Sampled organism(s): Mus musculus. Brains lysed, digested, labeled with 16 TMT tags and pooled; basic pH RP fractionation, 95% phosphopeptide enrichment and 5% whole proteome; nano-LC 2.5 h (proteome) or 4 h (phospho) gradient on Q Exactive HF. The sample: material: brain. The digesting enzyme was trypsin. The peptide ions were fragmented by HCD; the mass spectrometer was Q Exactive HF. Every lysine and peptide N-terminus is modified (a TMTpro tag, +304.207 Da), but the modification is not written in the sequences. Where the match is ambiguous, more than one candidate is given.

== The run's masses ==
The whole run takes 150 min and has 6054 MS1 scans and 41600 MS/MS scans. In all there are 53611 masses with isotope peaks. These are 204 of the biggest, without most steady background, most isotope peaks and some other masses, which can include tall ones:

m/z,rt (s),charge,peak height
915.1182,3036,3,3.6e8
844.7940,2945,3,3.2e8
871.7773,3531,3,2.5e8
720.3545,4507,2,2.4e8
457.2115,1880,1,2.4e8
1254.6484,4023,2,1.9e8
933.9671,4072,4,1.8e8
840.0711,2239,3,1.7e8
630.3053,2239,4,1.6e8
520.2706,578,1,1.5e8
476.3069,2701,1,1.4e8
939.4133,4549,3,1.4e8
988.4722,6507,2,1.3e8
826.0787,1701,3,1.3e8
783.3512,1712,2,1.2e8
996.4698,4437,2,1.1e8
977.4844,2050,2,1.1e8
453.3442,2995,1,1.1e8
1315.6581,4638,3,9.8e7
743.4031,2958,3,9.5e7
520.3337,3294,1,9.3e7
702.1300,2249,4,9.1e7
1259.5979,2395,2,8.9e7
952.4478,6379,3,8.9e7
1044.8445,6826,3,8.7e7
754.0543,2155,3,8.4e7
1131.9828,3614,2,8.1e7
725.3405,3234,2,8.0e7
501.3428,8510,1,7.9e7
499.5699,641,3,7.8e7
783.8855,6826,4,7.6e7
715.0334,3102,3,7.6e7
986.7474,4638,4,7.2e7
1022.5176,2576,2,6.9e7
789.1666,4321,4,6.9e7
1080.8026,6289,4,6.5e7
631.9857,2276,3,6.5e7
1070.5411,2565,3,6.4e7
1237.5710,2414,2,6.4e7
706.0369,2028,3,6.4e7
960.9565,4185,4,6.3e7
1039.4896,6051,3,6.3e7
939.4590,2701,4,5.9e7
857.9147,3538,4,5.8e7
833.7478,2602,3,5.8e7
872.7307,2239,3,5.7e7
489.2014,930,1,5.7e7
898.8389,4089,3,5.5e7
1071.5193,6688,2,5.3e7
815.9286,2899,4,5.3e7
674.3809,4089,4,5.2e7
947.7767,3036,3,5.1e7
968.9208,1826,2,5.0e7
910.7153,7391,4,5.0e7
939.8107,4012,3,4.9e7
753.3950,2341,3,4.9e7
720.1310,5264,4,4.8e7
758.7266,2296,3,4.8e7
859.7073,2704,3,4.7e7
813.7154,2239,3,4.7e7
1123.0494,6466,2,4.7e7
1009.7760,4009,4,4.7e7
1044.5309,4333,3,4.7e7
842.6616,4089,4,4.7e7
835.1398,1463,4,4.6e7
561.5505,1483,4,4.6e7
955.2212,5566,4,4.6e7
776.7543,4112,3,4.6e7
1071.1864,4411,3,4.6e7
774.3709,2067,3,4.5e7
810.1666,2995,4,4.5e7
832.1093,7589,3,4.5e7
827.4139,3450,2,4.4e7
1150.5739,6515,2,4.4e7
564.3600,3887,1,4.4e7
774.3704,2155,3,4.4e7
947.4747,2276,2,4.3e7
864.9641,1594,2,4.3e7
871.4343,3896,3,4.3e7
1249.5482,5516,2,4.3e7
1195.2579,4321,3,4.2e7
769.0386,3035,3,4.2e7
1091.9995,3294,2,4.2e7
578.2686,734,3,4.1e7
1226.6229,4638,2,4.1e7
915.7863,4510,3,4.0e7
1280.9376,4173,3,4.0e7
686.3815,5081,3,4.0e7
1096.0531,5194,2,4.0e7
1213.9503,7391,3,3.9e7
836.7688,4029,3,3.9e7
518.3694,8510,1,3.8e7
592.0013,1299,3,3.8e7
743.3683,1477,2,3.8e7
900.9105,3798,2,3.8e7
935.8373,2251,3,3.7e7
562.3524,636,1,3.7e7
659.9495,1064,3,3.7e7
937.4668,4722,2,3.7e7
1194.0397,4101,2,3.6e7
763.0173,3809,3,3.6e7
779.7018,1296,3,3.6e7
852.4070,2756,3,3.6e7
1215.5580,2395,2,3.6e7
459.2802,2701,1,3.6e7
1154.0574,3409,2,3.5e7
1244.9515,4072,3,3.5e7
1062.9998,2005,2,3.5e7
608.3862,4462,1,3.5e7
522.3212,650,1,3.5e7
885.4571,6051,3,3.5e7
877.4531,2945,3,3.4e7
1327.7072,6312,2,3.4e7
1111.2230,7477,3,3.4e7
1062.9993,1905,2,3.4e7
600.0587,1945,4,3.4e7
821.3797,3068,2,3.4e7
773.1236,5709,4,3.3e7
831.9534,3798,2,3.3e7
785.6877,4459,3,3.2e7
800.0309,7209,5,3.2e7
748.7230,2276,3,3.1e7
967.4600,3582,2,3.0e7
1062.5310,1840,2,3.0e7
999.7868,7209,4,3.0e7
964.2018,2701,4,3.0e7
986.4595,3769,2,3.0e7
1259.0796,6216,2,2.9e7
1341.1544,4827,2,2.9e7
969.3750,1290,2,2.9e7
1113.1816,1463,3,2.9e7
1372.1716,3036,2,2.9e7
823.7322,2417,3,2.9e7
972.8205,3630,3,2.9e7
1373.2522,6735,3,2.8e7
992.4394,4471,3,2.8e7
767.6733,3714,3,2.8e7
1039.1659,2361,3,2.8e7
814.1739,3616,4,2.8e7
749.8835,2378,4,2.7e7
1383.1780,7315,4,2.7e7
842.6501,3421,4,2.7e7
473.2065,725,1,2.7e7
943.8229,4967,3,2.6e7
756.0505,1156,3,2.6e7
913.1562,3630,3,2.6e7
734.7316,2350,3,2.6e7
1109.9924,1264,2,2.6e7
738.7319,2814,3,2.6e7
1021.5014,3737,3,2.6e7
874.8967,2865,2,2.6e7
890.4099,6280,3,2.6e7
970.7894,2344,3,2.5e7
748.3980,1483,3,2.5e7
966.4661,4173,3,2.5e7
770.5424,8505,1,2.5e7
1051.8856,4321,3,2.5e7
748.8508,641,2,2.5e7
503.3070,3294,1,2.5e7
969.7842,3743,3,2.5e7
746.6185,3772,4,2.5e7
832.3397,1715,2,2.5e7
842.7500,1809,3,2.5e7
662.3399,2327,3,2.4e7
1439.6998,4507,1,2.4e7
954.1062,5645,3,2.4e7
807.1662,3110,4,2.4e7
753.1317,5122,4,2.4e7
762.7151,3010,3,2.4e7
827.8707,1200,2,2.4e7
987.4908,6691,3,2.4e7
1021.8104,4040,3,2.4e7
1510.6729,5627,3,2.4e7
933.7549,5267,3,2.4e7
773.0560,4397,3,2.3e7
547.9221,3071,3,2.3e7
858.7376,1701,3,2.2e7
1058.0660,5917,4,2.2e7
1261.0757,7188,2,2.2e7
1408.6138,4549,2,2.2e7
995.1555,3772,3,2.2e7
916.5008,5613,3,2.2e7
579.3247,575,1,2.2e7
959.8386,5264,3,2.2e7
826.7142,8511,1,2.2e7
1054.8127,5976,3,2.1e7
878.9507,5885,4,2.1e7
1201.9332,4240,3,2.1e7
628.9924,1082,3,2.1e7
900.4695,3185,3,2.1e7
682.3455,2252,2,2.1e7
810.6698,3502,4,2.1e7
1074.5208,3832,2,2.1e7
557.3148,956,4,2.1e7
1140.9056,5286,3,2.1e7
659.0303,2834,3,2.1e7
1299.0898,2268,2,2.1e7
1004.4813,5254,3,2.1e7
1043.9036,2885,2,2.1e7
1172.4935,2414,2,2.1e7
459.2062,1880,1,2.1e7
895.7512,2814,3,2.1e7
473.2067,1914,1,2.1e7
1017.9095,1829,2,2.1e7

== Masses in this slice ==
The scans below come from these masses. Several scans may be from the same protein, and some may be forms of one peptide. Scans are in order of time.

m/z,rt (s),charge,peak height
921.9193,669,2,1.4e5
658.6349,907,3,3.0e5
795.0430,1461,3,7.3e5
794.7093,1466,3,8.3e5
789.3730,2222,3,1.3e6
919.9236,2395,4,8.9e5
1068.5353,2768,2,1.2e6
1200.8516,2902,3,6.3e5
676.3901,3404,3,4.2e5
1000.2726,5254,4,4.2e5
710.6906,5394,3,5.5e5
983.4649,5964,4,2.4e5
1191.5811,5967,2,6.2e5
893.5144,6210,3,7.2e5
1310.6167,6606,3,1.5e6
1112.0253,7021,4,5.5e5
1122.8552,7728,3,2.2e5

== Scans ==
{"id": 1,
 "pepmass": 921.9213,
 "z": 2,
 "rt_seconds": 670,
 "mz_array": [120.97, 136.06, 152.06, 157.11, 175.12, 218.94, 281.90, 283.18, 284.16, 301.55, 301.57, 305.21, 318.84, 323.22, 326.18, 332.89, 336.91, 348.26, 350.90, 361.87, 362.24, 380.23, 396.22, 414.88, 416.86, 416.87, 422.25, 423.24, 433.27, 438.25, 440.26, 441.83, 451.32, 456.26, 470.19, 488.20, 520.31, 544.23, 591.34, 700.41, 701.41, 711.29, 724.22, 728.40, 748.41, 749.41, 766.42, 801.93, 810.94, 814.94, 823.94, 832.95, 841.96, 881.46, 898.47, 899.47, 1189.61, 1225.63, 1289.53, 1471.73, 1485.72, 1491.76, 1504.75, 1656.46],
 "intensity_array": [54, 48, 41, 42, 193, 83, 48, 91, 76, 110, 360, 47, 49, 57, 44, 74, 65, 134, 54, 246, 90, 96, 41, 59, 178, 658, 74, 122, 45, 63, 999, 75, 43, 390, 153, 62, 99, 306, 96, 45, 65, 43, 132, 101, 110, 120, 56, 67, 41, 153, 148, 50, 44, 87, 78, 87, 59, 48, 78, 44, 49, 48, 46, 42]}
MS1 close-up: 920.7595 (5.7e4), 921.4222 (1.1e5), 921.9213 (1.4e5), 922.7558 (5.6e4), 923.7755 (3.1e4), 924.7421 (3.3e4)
Suggested sequence: GASAHTS[+79.9663]PQT[+79.9663]PPAR via the M+1 peak (low, 55%) / GASAHT[+79.9663]S[+79.9663]PQTPPAR via the M+1 peak (very low, 25%) / GASAHT[+79.9663]SPQT[+79.9663]PPAR via the M+1 peak (very low, 10%)
Positional isomers that this scan does not fully resolve.
From: GTPase-activating Rap/Ran-GAP domain-like protein 3 (Garnl3, Q3V0G7)
Fragment annotation, taking the likeliest candidate: 157.11 y(1)-H2O, 175.12 y(1), 305.21 cleaved tag, 326.18 y(3)-NH3, 362.24 b(1), 422.25 y(4)-H2O, 423.24 y(4)-NH3, 433.27 b(2), 440.26 y(4), 520.31 b(3), 591.34 b(4), 700.41 a(5), 701.41 a(5) iso1, 728.40 b(5), 748.41 y(7)-H3PO4, 749.41 y(7)-H3PO4 iso1, 898.47 b(7)-H3PO4, 899.47 b(7)-H3PO4 iso1

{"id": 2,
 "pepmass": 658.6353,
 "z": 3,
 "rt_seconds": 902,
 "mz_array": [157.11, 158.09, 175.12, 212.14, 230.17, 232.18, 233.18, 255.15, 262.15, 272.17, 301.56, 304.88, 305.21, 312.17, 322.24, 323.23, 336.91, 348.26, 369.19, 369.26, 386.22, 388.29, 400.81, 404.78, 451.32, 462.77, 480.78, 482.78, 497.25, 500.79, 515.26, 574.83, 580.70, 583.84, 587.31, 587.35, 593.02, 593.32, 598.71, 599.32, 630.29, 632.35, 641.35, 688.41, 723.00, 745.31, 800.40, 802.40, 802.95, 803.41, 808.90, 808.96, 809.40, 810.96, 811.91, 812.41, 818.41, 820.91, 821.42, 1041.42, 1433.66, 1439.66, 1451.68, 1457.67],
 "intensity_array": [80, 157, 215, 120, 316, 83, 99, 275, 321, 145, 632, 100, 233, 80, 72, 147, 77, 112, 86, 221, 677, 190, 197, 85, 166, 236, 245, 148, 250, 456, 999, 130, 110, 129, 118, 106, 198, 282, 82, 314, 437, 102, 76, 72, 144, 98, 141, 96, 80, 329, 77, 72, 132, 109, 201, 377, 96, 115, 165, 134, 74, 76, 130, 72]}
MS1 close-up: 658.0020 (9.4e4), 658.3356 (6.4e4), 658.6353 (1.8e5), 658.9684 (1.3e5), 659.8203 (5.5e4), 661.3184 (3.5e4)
Suggested sequence: KASS[+79.9663]S[+79.9663]DDEGGPR (low, 40%) / KAS[+79.9663]SS[+79.9663]DDEGGPR (very low, 35%) / KAS[+79.9663]S[+79.9663]SDDEGGPR (very low, 25%)
Positional isomers that this scan does not fully resolve.
From: A-kinase anchor protein 12 (Akap12, Q9WTQ5)
Fragment annotation, taking the likeliest candidate: 157.11 y(1)-H2O, 158.09 y(1)-NH3, 175.12 y(1), 255.15 y(2)-NH3, 272.17 y(2), 305.21 cleaved tag, 312.17 y(3)-NH3, 369.19 y(4)-NH3, 369.26 b(1)++, 386.22 y(4), 404.78 b(2)++, 497.25 y(5)-H2O, 515.26 y(5), 630.29 y(6), 745.31 y(7)

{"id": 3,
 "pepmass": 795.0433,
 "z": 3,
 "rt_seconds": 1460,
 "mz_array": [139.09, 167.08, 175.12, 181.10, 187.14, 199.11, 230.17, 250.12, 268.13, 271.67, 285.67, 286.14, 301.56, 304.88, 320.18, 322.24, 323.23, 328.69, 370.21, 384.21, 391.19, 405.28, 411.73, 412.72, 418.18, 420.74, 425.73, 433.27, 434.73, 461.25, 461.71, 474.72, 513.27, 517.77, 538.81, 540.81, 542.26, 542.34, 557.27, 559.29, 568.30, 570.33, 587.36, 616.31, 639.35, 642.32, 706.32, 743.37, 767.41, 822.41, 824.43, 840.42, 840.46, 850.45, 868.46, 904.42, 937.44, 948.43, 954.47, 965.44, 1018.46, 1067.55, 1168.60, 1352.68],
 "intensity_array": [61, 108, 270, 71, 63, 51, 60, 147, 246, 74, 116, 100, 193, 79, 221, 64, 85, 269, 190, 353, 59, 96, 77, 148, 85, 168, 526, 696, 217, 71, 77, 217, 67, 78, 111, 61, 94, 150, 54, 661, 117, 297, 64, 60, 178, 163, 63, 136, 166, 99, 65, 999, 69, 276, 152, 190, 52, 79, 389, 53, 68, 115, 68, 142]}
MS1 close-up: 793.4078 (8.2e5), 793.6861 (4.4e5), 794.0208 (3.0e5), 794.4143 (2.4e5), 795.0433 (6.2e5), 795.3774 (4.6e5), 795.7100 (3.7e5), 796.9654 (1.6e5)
Suggested sequence: QHS[+79.9663]QTPSTLNPTM[+15.9949]PASER via the M+1 peak (very high, 99%)
From: Ras/Rap GTPase-activating protein SynGAP (Syngap1, F6SEU4)
Fragment annotation: 175.12 y(1), 181.10 int(TP-H2O), 199.11 int(TP), 268.13 int(TPS-H2O), 285.67 b(2)++, 286.14 int(TPS), 320.18 b(3)-H3PO4++, 384.21 b(4)-H3PO4++, 391.19 y(3), 405.28 a(1), 433.27 b(1), 434.73 b(5)-H3PO4++, 474.72 b(5)-H2O++, 513.27 int(PSTLN), 542.26 y(5)-NH3, 542.34 a(2), 557.27 y(10)-H2O++, 559.29 y(5), 570.33 b(2), 639.35 b(3)-H3PO4, 642.32 y(6)-CH4SO, 706.32 y(6), 743.37 y(7)-CH4SO, 767.41 b(4)-H3PO4, 840.42 y(8)-CH4SO, 868.46 b(5)-H3PO4, 904.42 y(8), 948.43 b(5)-H2O, 954.47 y(9)-CH4SO, 1018.46 y(9), 1067.55 y(10)-CH4SO, 1168.60 y(11)-CH4SO, 1352.68 y(13)-CH4SO

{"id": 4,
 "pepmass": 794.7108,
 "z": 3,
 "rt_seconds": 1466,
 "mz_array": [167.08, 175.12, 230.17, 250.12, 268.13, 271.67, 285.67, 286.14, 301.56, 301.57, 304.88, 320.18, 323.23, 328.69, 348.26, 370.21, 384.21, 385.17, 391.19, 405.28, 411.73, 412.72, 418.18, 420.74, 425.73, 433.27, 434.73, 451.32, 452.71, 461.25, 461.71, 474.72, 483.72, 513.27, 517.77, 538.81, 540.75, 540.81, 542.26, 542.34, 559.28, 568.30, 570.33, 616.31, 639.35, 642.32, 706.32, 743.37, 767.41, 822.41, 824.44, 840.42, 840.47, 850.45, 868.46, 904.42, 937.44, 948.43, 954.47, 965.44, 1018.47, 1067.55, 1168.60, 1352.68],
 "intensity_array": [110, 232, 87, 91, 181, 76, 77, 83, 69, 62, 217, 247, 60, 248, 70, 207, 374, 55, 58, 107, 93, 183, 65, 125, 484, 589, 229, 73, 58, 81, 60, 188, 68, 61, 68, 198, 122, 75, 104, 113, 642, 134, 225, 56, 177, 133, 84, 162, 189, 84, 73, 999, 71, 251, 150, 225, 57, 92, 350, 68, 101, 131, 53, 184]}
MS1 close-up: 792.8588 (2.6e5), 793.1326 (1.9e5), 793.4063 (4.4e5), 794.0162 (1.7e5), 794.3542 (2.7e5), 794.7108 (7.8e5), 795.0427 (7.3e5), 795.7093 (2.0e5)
Suggested sequence: QHS[+79.9663]QTPSTLNPTM[+15.9949]PASER (very high, 99%)
From: Ras/Rap GTPase-activating protein SynGAP (Syngap1, F6SEU4)
Fragment annotation: 175.12 y(1), 268.13 int(TPS-H2O), 285.67 b(2)++, 286.14 int(TPS), 320.18 b(3)-H3PO4++, 384.21 b(4)-H3PO4++, 385.17 int(PASE), 391.19 y(3), 405.28 a(1), 433.27 b(1), 434.73 b(5)-H3PO4++, 452.71 y(8)++, 474.72 b(5)-H2O++, 483.72 b(5)++, 513.27 int(PSTLN), 542.26 y(5)-NH3, 542.34 a(2), 559.28 y(5), 570.33 b(2), 639.35 b(3)-H3PO4, 642.32 y(6)-CH4SO, 706.32 y(6), 743.37 y(7)-CH4SO, 767.41 b(4)-H3PO4, 840.42 y(8)-CH4SO, 868.46 b(5)-H3PO4, 904.42 y(8), 948.43 b(5)-H2O, 954.47 y(9)-CH4SO, 1018.47 y(9), 1067.55 y(10)-CH4SO, 1168.60 y(11)-CH4SO, 1352.68 y(13)-CH4SO

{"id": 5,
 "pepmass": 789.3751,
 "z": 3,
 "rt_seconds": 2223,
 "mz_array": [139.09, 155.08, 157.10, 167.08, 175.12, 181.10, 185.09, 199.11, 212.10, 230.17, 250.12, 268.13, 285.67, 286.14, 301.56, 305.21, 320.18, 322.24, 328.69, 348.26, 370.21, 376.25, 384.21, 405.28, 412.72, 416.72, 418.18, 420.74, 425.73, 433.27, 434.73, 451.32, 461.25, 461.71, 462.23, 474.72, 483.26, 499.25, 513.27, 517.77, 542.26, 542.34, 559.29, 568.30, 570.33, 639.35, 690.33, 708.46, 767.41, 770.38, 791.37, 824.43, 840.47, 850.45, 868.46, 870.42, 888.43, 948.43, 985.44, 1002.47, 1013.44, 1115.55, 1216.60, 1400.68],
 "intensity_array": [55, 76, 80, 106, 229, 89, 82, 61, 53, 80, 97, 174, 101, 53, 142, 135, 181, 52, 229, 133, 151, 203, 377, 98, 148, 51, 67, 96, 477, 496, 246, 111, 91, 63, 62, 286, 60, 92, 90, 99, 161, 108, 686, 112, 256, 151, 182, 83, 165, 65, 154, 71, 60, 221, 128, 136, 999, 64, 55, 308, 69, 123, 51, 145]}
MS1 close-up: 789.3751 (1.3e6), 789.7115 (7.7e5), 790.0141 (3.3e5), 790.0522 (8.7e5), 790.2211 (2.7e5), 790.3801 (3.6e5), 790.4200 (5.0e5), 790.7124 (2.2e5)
Relative to scan 4, this peptide measures about 16.01 Da lighter. The peaks in common include scan 4's b(1), b(2), b(2)++, y(1) and y(5). Shifted by that mass: scan 4's y(6) to 690.33, y(8) to 888.43, y(9) to 1002.47.
Suggested sequence: QHS[+79.9663]QTPSTLNPTMPASER (very high, 99%)
From: Ras/Rap GTPase-activating protein SynGAP (Syngap1, F6SEU4)
Fragment annotation: 157.10 int(PS-CO), 167.08 int(PS-H2O), 175.12 y(1), 181.10 int(TP-H2O), 185.09 int(PS), 199.11 int(TP), 212.10 int(NP), 268.13 int(TPS-H2O), 285.67 b(2)++, 286.14 int(TPS), 305.21 cleaved tag, 320.18 b(3)-H3PO4++, 384.21 b(4)-H3PO4++, 405.28 a(1), 433.27 b(1), 434.73 b(5)-H3PO4++, 462.23 y(4), 474.72 b(5)-H2O++, 483.26 b(6)-H3PO4++, 513.27 int(PSTLN), 542.26 y(5)-NH3, 542.34 a(2), 559.29 y(5), 570.33 b(2), 639.35 b(3)-H3PO4, 690.33 y(6), 767.41 b(4)-H3PO4, 791.37 y(7), 868.46 b(5)-H3PO4, 870.42 y(8)-H2O, 888.43 y(8), 948.43 b(5)-H2O, 985.44 y(9)-NH3, 1002.47 y(9), 1115.55 y(10), 1216.60 y(11), 1400.68 y(13)

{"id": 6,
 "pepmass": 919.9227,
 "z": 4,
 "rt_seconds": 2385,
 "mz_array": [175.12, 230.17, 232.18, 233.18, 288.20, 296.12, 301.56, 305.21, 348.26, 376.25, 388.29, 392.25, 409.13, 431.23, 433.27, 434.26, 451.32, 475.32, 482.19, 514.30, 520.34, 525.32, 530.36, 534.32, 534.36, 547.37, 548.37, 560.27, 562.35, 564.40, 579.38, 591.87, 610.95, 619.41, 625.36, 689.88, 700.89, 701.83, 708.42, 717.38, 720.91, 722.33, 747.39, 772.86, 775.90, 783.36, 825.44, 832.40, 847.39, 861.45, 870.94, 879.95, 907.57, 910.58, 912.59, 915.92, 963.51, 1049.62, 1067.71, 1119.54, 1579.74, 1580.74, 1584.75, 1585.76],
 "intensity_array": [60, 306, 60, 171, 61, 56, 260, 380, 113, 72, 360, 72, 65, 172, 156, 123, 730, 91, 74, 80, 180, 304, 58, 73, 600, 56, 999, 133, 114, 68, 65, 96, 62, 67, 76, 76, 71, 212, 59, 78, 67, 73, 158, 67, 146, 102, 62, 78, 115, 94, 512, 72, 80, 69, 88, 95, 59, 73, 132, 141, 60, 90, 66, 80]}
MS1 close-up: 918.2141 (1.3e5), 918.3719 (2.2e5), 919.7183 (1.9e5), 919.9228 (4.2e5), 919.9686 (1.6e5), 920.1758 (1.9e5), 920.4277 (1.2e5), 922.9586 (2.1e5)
Suggested sequence: RGGGGGDEEPGEYQHIQTESPES[+79.9663]ADEQK via the M+1 peak (low, 50%) / RGGGGGDEEPGEYQHIQTES[+79.9663]PESADEQK via the M+1 peak (very low, 30%) / RGGGGGDEEPGEYQHIQT[+79.9663]ESPESADEQK via the M+1 peak (very low, 5%)
Positional isomers that this scan does not fully resolve.
From: A-kinase anchor protein 12 (Akap12, Q9WTQ5)
Fragment annotation, taking the likeliest candidate: 305.21 cleaved tag, 431.23 b(7)++, 451.32 y(1), 560.27 b(9)++, 562.35 y(2)-NH3, 579.38 y(2), 610.95 b(15)+++, 701.83 b(12)++, 708.42 y(3), 783.36 b(13)++, 847.39 b(14)++, 861.45 b(7), 915.92 b(15)++, 963.51 y(6)-H3PO4, 1119.54 b(9)

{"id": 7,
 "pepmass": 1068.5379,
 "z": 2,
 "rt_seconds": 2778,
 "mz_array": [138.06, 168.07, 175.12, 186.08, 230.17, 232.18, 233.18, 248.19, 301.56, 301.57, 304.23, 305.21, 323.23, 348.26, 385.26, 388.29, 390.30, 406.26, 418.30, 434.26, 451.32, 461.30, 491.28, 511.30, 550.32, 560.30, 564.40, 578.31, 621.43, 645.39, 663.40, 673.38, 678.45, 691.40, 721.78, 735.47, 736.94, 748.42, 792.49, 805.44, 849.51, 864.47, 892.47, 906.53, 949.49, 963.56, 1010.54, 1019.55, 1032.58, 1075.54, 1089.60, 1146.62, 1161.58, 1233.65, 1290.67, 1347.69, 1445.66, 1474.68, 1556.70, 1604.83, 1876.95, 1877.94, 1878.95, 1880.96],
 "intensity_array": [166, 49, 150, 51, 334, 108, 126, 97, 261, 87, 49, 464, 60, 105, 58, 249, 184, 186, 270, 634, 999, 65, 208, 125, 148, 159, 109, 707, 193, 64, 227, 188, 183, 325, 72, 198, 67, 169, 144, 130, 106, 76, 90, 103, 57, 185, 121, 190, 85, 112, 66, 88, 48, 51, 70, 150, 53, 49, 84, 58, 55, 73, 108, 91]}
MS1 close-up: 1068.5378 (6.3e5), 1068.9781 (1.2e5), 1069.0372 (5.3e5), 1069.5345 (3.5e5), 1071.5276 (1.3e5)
Suggested sequence: EGSIGGSGGS[+79.9663]GGGGGGGLK (very high, 99%)
From: Ras/Rap GTPase-activating protein SynGAP (Syngap1, F6SEU4)
Fragment annotation: 305.21 cleaved tag, 406.26 a(1), 434.26 b(1), 451.32 y(1), 491.28 b(2), 550.32 a(3), 560.30 b(3)-H2O, 564.40 y(2), 578.31 b(3), 621.43 y(3), 663.40 a(4), 673.38 b(4)-H2O, 678.45 y(4), 691.40 b(4), 735.47 y(5), 748.42 b(5), 792.49 y(6), 805.44 b(6), 849.51 y(7), 864.47 a(7), 892.47 b(7), 906.53 y(8), 949.49 b(8), 963.56 y(9), 1019.55 parent-H3PO4++, 1032.58 y(10)-H3PO4, 1075.54 b(10)-H3PO4, 1089.60 y(11)-H3PO4, 1146.62 y(12)-H3PO4, 1233.65 y(13)-H3PO4, 1290.67 y(14)-H3PO4, 1347.69 y(15)-H3PO4, 1474.68 b(17)-H3PO4, 1604.83 y(18)-H3PO4

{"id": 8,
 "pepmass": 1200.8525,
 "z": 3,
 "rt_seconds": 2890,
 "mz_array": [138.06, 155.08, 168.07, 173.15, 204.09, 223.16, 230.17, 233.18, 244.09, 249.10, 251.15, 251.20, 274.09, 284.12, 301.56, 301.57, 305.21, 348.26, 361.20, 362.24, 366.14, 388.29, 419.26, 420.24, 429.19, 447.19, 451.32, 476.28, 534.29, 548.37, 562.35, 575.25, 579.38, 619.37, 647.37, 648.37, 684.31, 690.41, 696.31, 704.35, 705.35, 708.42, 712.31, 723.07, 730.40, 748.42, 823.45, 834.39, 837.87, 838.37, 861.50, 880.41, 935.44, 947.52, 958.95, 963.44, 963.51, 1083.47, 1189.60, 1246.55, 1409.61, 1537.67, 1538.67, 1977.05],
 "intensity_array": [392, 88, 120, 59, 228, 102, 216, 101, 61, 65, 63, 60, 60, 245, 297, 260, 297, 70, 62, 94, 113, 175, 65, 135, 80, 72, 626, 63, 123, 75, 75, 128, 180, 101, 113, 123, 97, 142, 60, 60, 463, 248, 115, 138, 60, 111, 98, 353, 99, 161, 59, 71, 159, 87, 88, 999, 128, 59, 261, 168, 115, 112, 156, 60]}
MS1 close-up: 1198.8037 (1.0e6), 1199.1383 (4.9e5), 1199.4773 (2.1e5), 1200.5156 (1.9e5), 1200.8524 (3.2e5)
Suggested sequence: GGGGGDEEPGEYQHIQTES[+79.9663]PES[+79.9663]ADEQK via the M+1 peak (high, 85%) / GGGGGDEEPGEYQHIQT[+79.9663]ESPES[+79.9663]ADEQK via the M+1 peak (very low, 15%)
Positional isomers that this scan does not fully resolve.
From: A-kinase anchor protein 12 (Akap12, Q9WTQ5)
Fragment annotation, taking the likeliest candidate: 155.08 int(PG), 223.16 int(HI-CO), 251.15 int(HI), 284.12 int(EPG), 305.21 cleaved tag, 362.24 b(1), 419.26 b(2), 429.19 int(YQH), 447.19 int(PGEY), 451.32 y(1), 476.28 b(3), 562.35 y(2)-NH3, 575.25 int(PGEYQ), 579.38 y(2), 690.41 y(3)-H2O, 705.35 b(6), 708.42 y(3), 712.31 int(PGEYQH), 823.45 y(4), 834.39 b(7), 837.87 b(14)++, 838.37 b(14)++ iso1, 935.44 a(8), 963.44 b(8), 963.51 y(6)-H3PO4, 1189.60 y(8)-H3PO4, 1246.55 b(11), 1409.61 b(12), 1537.67 b(13), 1538.67 b(13) iso1

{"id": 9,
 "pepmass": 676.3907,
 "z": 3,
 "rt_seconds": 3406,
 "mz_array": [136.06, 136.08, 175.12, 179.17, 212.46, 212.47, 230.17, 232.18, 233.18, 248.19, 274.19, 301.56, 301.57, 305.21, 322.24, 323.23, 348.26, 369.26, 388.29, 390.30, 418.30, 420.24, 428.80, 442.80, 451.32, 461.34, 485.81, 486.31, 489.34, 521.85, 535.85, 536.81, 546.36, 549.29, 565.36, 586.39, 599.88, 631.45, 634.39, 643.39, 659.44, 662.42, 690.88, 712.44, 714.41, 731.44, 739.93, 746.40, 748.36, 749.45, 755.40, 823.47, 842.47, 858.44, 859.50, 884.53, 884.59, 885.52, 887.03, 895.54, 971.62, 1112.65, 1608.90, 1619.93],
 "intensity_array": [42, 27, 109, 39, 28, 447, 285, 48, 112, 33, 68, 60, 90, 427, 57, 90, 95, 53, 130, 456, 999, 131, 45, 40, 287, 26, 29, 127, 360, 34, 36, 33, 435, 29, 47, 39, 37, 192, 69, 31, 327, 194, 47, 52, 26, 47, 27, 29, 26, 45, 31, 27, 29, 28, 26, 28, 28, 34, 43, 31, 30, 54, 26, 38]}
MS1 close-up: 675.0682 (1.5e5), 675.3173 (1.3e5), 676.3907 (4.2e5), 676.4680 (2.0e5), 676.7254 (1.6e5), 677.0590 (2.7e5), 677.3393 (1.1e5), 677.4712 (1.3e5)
Suggested sequence: KFSVQS[+79.9663]PNK (high, 90%)
From: WD repeat domain 17 (Wdr17, E9Q271)
Fragment annotation: 305.21 cleaved tag, 369.26 b(1)++, 442.80 b(2)++, 451.32 y(1), 486.31 b(3)++, 535.85 b(4)++, 565.36 y(2), 599.88 b(5)++, 634.39 b(6)-H3PO4++, 662.42 y(3), 731.44 y(4)-H3PO4, 739.93 b(8)-H3PO4++, 859.50 y(5)-H3PO4, 884.59 b(2), 971.62 b(3)

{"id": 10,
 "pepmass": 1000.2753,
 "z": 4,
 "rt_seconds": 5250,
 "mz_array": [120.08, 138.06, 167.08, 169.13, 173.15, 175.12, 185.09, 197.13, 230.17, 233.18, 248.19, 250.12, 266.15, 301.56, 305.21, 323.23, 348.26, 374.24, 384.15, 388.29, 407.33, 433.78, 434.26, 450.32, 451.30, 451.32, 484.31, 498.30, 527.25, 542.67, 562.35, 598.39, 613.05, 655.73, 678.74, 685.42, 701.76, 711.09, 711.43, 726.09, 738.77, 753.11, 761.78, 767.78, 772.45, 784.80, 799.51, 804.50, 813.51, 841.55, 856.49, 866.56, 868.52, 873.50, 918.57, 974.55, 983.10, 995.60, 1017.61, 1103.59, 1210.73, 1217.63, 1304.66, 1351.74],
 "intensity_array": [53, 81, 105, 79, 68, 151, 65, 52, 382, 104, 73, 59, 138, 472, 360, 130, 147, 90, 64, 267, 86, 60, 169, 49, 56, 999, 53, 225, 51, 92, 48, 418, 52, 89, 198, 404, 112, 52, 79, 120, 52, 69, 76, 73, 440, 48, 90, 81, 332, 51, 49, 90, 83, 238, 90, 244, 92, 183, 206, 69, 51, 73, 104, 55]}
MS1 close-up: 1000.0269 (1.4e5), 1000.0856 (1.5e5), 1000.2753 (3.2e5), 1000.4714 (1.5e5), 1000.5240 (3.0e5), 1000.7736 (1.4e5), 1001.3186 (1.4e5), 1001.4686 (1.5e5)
Suggested sequence: EKEPTKPLES[+79.9663]PTS[+79.9663]PVSNETTSSFK via the M+1 peak (moderate, 80%) / EKEPTKPLES[+79.9663]PT[+79.9663]SPVSNETTSSFK via the M+1 peak (very low, 10%)
Positional isomers that this scan does not fully resolve.
From: A-kinase anchor protein 12 (Akap12, Q9WTQ5)
Fragment annotation, taking the likeliest candidate: 120.08 imm(F), 169.13 int(PV-CO), 197.13 int(PV), 305.21 cleaved tag, 433.78 b(2)++, 434.26 b(1), 451.32 y(1), 498.30 b(3)++, 527.25 int(PVSNE), 542.67 b(6)+++, 562.35 int(KE), 598.39 y(2), 655.73 b(9)+++, 685.42 y(3), 772.45 y(4), 804.50 b(6)-H2O++, 813.51 b(6)++, 841.55 int(PTKPL), 866.56 b(2), 873.50 y(5), 918.57 b(8)++, 974.55 y(6), 983.10 b(9)++, 995.60 b(3), 1017.61 b(10)-H3PO4++, 1103.59 y(7), 1217.63 y(8), 1304.66 y(9)

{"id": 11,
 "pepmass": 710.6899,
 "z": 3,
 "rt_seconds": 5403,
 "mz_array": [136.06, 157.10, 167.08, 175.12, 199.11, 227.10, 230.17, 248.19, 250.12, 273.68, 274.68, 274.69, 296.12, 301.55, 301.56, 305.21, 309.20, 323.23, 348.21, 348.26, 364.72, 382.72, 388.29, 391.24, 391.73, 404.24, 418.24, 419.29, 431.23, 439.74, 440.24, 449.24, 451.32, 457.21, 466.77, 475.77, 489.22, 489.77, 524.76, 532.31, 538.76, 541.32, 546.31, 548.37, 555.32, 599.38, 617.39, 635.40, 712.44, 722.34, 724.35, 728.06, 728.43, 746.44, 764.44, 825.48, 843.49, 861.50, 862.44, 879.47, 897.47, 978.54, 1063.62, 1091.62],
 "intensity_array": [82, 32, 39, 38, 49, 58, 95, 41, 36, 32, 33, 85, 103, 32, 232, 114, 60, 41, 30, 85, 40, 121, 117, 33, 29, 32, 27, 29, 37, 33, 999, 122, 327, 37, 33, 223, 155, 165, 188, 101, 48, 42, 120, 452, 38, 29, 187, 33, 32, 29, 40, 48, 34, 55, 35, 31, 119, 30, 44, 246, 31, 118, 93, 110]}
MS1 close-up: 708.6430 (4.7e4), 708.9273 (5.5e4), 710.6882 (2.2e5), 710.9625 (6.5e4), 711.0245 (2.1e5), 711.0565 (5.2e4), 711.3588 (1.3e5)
Suggested sequence: RSFS[+79.9663]DVLPES[+79.9663]PK (very high, 98%)
From: GTPase-activating Rap/Ran-GAP domain-like protein 3 (Garnl3, Q3V0G7)
Fragment annotation: 199.11 int(PE-CO), 227.10 int(PE), 274.68 b(2)++, 274.69 y(2)++, 305.21 cleaved tag, 309.20 y(3)-H3PO4++, 348.21 b(3)++, 382.72 b(4)-H3PO4++, 440.24 b(5)-H3PO4++, 451.32 y(1), 489.22 b(5)++, 489.77 b(6)-H3PO4++, 538.76 b(6)++, 546.31 b(7)-H3PO4++, 548.37 y(2), 617.39 y(3)-H3PO4, 746.44 y(4)-H3PO4, 764.44 b(4)-H3PO4, 843.49 y(5)-H3PO4, 879.47 b(5)-H3PO4, 978.54 b(6)-H3PO4, 1091.62 b(7)-H3PO4

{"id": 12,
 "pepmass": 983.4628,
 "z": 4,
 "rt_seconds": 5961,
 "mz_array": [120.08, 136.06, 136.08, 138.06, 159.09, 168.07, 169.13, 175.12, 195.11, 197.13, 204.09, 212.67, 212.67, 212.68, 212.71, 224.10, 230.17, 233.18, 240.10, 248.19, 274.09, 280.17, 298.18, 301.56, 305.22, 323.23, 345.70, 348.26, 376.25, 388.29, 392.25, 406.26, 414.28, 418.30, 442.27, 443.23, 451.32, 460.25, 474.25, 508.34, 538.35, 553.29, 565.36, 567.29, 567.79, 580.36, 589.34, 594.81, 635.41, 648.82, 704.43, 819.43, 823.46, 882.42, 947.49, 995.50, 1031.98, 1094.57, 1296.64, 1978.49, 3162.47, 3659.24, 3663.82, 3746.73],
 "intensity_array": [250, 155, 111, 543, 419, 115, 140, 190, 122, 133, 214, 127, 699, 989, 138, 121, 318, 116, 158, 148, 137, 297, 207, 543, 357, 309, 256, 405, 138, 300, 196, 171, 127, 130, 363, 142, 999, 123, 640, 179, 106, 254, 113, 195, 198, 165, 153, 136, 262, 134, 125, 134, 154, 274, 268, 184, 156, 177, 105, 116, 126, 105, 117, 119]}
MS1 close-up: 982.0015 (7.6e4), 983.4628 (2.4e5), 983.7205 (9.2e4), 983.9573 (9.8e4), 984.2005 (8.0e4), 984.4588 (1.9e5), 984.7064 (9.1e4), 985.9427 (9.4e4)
Suggested sequence: HFTEQWYPVT[+79.9663]LPTGSGGSGGM[+15.9949]GSGGGGGSGGGSGGK via the M+1 peak (very low, 20%) / HFTEQWYPVTLPTGS[+79.9663]GGSGGM[+15.9949]GSGGGGGSGGGSGGK via the M+1 peak (very low, 15%) / HFTEQWYPVTLPTGSGGS[+79.9663]GGM[+15.9949]GSGGGGGSGGGSGGK via the M+1 peak (very low, 15%) / HFTEQWYPVTLPTGSGGSGGM[+15.9949]GS[+79.9663]GGGGGSGGGSGGK via the M+1 peak (very low, 15%)
Positional isomers that this scan does not fully resolve.
From: Ras/Rap GTPase-activating protein SynGAP (Syngap1, F6SEU4), if the peptide is right
Fragment annotation, taking the likeliest candidate: 120.08 imm(F), 136.08 imm(Y), 159.09 imm(W), 305.22 cleaved tag, 345.70 b(3)++, 414.28 a(1), 442.27 b(1), 451.32 y(1), 474.25 b(5)++, 508.34 y(2), 565.36 y(3), 567.29 b(6)++, 567.79 b(6)++ iso1, 589.34 b(2), 648.82 b(7)++, 819.43 b(4), 823.46 y(7), 947.49 b(5), 1296.64 b(7)

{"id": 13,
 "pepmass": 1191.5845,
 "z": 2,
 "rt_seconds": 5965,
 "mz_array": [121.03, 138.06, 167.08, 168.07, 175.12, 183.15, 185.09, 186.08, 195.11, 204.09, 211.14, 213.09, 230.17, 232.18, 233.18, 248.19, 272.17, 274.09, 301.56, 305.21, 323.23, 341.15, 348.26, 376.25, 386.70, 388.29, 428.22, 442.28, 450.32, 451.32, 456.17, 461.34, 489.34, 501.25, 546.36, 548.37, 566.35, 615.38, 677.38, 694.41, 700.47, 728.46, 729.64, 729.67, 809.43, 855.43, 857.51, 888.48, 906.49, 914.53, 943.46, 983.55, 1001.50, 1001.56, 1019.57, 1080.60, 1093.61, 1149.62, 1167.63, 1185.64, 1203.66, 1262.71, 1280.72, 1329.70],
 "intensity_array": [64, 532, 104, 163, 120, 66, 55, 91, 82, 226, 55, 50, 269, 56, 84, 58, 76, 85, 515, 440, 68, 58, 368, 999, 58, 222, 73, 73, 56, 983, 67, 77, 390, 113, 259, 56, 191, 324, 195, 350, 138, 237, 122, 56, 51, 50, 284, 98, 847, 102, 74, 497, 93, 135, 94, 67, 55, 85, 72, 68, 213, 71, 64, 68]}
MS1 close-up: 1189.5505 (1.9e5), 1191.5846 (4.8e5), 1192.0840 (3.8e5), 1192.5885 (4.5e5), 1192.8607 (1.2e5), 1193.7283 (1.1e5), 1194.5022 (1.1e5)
Suggested sequence: ALGS[+79.9663]LEGS[+79.9663]PSLPDQDK (moderate, 80%) / ALGS[+79.9663]LEGSPS[+79.9663]LPDQDK (very low, 15%)
Positional isomers that this scan does not fully resolve.
From: A-kinase anchor protein 12 (Akap12, Q9WTQ5)
Fragment annotation, taking the likeliest candidate: 167.08 int(PS-H2O), 183.15 int(LP-CO), 185.09 int(PS), 211.14 int(LP), 213.09 int(PD), 305.21 cleaved tag, 341.15 int(PDQ), 348.26 a(1), 376.25 b(1), 451.32 y(1), 456.17 int(PDQD), 461.34 a(2), 489.34 b(2), 546.36 b(3), 566.35 y(2), 615.38 b(4)-H3PO4, 677.38 y(3)-NH3, 694.41 y(3), 728.46 b(5)-H3PO4, 809.43 y(4), 857.51 b(6)-H3PO4, 888.48 y(5)-H2O, 906.49 y(5), 914.53 b(7)-H3PO4, 1001.56 y(6)-H2O, 1019.57 y(6), 1185.64 y(8)-H2O, 1203.66 y(8), 1329.70 y(10)-H3PO4

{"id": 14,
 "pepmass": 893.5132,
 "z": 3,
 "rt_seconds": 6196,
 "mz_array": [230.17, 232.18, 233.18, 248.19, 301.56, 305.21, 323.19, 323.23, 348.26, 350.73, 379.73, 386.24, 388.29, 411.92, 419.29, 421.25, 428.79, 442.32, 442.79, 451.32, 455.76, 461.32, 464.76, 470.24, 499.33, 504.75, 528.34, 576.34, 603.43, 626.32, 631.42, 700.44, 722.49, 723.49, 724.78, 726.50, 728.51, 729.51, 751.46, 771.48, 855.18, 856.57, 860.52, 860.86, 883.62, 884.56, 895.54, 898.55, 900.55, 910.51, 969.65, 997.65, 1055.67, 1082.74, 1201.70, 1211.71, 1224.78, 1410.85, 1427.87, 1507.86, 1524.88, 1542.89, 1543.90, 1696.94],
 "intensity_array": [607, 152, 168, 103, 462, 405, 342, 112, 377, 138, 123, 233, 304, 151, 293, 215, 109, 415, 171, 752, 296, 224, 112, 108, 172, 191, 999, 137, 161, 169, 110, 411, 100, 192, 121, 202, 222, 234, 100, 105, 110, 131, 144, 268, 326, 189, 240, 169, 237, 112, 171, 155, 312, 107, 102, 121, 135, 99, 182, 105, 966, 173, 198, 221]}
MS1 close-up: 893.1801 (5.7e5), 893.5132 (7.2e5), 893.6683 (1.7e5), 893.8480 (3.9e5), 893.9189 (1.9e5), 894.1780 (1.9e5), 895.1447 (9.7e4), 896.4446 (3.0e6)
Suggested sequence: RGIS[+79.9663]ALLLNQGN[+0.9840]GDKK via the M+1 peak (high, 90%)
From: Sodium/calcium exchanger 2 (Slc8a2, Q8K596)
Fragment annotation: 305.21 cleaved tag, 350.73 b(4)-H3PO4++, 386.24 b(5)-H3PO4++, 442.32 y(2)++, 442.79 b(6)-H3PO4++, 451.32 y(1), 461.32 b(1), 499.33 b(7)-H3PO4++, 528.34 y(4)++, 603.43 a(3), 631.42 b(3), 700.44 b(4)-H3PO4, 771.48 b(5)-H3PO4, 860.52 parent-H3PO4+++, 860.86 parent-H3PO4+++ iso1, 883.62 y(2), 884.56 b(6)-H3PO4, 997.65 b(7)-H3PO4, 1055.67 y(4), 1224.78 b(9)-H3PO4, 1524.88 b(12)-H3PO4, 1696.94 b(14)-H3PO4

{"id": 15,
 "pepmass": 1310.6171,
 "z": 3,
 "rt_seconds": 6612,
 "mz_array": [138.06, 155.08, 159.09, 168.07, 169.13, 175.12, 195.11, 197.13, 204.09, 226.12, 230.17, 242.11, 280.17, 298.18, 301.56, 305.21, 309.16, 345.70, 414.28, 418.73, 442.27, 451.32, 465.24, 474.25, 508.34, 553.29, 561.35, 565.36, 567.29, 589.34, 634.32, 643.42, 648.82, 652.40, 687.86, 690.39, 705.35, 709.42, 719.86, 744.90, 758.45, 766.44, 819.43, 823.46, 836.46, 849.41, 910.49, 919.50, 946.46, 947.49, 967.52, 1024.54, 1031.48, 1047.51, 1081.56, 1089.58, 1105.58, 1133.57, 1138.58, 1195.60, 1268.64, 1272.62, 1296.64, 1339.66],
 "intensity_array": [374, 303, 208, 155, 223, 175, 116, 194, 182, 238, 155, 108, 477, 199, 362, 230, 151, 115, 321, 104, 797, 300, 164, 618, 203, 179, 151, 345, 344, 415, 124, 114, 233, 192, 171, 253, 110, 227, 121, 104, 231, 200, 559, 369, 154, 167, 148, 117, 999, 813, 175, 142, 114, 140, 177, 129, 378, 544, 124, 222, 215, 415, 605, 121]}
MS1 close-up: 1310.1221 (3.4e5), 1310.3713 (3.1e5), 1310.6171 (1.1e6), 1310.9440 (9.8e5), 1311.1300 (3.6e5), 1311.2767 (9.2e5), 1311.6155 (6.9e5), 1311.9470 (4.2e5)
Suggested sequence: HFTEQWYPVTLPTGSGGS[+79.9663]GGM[+15.9949]GSGGGGGSGGGSGGK (very low, 30%) / HFTEQWYPVTLPTGS[+79.9663]GGSGGM[+15.9949]GSGGGGGSGGGSGGK (very low, 25%) / HFTEQWYPVT[+79.9663]LPTGSGGSGGM[+15.9949]GSGGGGGSGGGSGGK (very low, 15%) / HFTEQWYPVTLPT[+79.9663]GSGGSGGM[+15.9949]GSGGGGGSGGGSGGK (very low, 15%)
Positional isomers that this scan does not fully resolve.
From: Ras/Rap GTPase-activating protein SynGAP (Syngap1, F6SEU4)
Fragment annotation, taking the likeliest candidate: 159.09 imm(W), 169.13 int(PV-CO), 197.13 int(PV), 280.17 int(PVT-H2O), 298.18 int(PVT), 305.21 cleaved tag, 345.70 b(3)++, 414.28 a(1), 442.27 b(1), 451.32 y(1), 465.24 b(5)-H2O++, 474.25 b(5)++, 508.34 y(2), 561.35 a(2), 565.36 y(3), 567.29 b(6)++, 589.34 b(2), 648.82 b(7)++, 652.40 y(4), 690.39 b(3), 709.42 y(5), 766.44 y(6), 819.43 b(4), 823.46 y(7), 910.49 y(8), 919.50 a(5), 947.49 b(5), 967.52 y(9), 1024.54 y(10), 1081.56 y(11), 1105.58 a(6), 1133.57 b(6), 1138.58 y(12), 1195.60 y(13), 1268.64 a(7), 1296.64 b(7), 1339.66 y(15)

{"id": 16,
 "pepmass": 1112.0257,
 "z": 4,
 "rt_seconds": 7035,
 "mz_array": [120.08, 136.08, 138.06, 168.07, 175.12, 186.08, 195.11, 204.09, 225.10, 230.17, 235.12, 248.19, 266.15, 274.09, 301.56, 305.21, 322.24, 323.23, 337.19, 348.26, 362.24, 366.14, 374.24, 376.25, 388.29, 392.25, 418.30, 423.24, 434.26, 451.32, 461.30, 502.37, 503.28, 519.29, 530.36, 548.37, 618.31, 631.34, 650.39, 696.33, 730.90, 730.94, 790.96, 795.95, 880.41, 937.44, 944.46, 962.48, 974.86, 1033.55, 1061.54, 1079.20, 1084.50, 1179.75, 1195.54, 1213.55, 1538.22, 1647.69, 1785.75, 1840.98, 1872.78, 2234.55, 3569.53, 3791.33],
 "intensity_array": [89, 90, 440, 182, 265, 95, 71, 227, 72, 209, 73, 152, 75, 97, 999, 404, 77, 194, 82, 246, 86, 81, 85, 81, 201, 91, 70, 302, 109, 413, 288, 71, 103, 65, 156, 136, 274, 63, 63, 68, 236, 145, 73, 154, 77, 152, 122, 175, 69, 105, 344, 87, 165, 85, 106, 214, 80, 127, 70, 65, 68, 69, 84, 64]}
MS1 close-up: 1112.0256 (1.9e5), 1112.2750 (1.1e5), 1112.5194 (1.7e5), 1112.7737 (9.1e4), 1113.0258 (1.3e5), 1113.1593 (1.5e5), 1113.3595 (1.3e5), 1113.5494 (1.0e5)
Suggested sequence: S[+79.9663]EDLSSGVPKPPAASILHSHS[+79.9663]YSDEFGPSGTDFTR via the M+1 peak (very low, 35%) / S[+79.9663]EDLSSGVPKPPAASILHSHSYS[+79.9663]DEFGPSGTDFTR via the M+1 peak (very low, 30%) / S[+79.9663]EDLSSGVPKPPAAS[+79.9663]ILHSHSYSDEFGPSGTDFTR via the M+1 peak (very low, 5%)
Positional isomers that this scan does not fully resolve.
From: Ras/Rap GTPase-activating protein SynGAP (Syngap1, F6SEU4), if the peptide is right
Fragment annotation, taking the likeliest candidate: 120.08 imm(F), 136.08 imm(Y), 175.12 y(1), 266.15 int(PPA), 305.21 cleaved tag, 337.19 int(PPAA), 423.24 y(3), 503.28 b(2)-H3PO4, 618.31 b(3)-H3PO4, 696.33 y(6), 795.95 b(10)-H3PO4++, 880.41 y(8), 937.44 y(9), 962.48 b(7)-H3PO4, 1061.54 b(8)-H3PO4, 1084.50 y(10), 1195.54 y(11)-H2O, 1213.55 y(11), 1647.69 y(15)-H3PO4

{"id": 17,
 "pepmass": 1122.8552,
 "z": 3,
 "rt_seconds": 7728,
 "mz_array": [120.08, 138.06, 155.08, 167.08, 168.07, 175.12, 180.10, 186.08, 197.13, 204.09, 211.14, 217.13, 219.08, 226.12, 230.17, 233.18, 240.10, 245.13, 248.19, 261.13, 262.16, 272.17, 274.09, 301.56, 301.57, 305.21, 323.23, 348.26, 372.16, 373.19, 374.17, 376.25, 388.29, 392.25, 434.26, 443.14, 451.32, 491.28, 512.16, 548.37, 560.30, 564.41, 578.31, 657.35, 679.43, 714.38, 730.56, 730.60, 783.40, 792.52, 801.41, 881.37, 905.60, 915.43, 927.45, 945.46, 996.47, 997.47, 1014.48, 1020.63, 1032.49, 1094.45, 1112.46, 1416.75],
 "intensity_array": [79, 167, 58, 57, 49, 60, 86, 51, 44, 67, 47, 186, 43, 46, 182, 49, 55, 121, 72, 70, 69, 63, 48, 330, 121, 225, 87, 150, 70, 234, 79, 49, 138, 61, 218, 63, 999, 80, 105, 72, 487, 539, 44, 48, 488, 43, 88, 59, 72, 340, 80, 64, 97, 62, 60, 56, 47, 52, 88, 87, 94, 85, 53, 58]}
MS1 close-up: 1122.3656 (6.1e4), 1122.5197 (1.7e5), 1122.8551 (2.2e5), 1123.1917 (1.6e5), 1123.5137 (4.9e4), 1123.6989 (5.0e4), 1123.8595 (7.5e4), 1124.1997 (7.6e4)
Suggested sequence: EGS[+79.9663]PGSGSSPFQLM[+15.9949]AS[+79.9663]SEEDIIDLK via the M+1 peak (very low, 25%) / EGS[+79.9663]PGSGSSPFQLM[+15.9949]ASS[+79.9663]EEDIIDLK via the M+1 peak (very low, 25%) / EGS[+79.9663]PGSGSS[+79.9663]PFQLM[+15.9949]ASSEEDIIDLK via the M+1 peak (very low, 20%) / EGSPGS[+79.9663]GSSPFQLM[+15.9949]AS[+79.9663]SEEDIIDLK via the M+1 peak (very low, 5%)
Positional isomers that this scan does not fully resolve.
From: GTPase-activating Rap/Ran-GAP domain-like protein 3 (Garnl3, Q3V0G7), if the peptide is right
Fragment annotation, taking the likeliest candidate: 120.08 imm(F), 155.08 int(PG), 217.13 int(PF-CO), 219.08 int(M[+15.9949]A), 245.13 int(PF), 261.13 int(LM[+15.9949]), 305.21 cleaved tag, 373.19 int(PFQ), 434.26 b(1), 451.32 y(1), 491.28 b(2), 560.30 b(3)-H3PO4, 564.41 y(2), 657.35 b(4)-H3PO4, 679.43 y(3), 714.38 b(5)-H3PO4, 792.52 y(4), 801.41 b(6)-H3PO4, 881.37 b(6)-H2O, 905.60 y(5), 945.46 b(8)-H3PO4, 1020.63 y(6), 1032.49 b(9)-H3PO4, 1112.46 b(9)-H2O

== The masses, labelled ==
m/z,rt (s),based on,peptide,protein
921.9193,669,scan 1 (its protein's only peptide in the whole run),GASAHTS[+79.9663]PQT[+79.9663]PPAR via the M+1 peak (site uncertain),Garnl3 (rests on one peptide)
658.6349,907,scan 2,KASS[+79.9663]S[+79.9663]DDEGGPR (site uncertain),Akap12
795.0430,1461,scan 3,QHS[+79.9663]QTPSTLNPTM[+15.9949]PASER via the M+1 peak,Syngap1
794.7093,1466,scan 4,QHS[+79.9663]QTPSTLNPTM[+15.9949]PASER,Syngap1
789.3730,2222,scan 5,QHS[+79.9663]QTPSTLNPTMPASER,Syngap1
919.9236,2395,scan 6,RGGGGGDEEPGEYQHIQTESPES[+79.9663]ADEQK via the M+1 peak (site uncertain),Akap12
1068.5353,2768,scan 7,EGSIGGSGGS[+79.9663]GGGGGGGLK,Syngap1
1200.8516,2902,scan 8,GGGGGDEEPGEYQHIQTES[+79.9663]PES[+79.9663]ADEQK via the M+1 peak (site uncertain),Akap12
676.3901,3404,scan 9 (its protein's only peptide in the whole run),KFSVQS[+79.9663]PNK,Wdr17 (rests on one peptide)
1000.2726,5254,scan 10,EKEPTKPLES[+79.9663]PTS[+79.9663]PVSNETTSSFK via the M+1 peak (site uncertain),Akap12
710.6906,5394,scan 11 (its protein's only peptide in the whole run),RSFS[+79.9663]DVLPES[+79.9663]PK,Garnl3 (rests on one peptide)
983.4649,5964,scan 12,HFTEQWYPVT[+79.9663]LPTGSGGSGGM[+15.9949]GSGGGGGSGGGSGGK via the M+1 peak (only a guess),"Syngap1, if the peptide is right"
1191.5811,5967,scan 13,ALGS[+79.9663]LEGS[+79.9663]PSLPDQDK (site uncertain),Akap12
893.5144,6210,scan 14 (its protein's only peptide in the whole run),RGIS[+79.9663]ALLLNQGN[+0.9840]GDKK via the M+1 peak,Slc8a2 (rests on one peptide)
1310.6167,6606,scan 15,HFTEQWYPVTLPTGSGGS[+79.9663]GGM[+15.9949]GSGGGGGSGGGSGGK (site uncertain),Syngap1
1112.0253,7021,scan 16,S[+79.9663]EDLSSGVPKPPAASILHSHS[+79.9663]YSDEFGPSGTDFTR via the M+1 peak (only a guess),"Syngap1, if the peptide is right"
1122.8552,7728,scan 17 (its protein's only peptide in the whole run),EGS[+79.9663]PGSGSSPFQLM[+15.9949]AS[+79.9663]SEEDIIDLK via the M+1 peak (only a guess),"Garnl3, if the peptide is right (rests on one peptide)"

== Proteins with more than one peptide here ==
- Scans 1 and 11: 2 peptides of GTPase-activating Rap/Ran-GAP domain-like protein 3 (Garnl3, Q3V0G7). These scans cover residues 446-457 and 842-855 of its 1038 residues. Scan 17 may belong here too.
- Scans 2, 6, 8, 10 and 13: 5 peptides of A-kinase anchor protein 12 (Akap12, Q9WTQ5). These scans cover residues 261-284, 521-548, 680-691 and 1348-1363 of its 1684 residues.
- Scans 3, 4, 5, 7 and 15: 3 peptides of Ras/Rap GTPase-activating protein SynGAP (Syngap1, F6SEU4). These scans cover residues 357-392, 1109-1127 and 1133-1150 of its 1340 residues. Scans 12 and 16 may belong here too.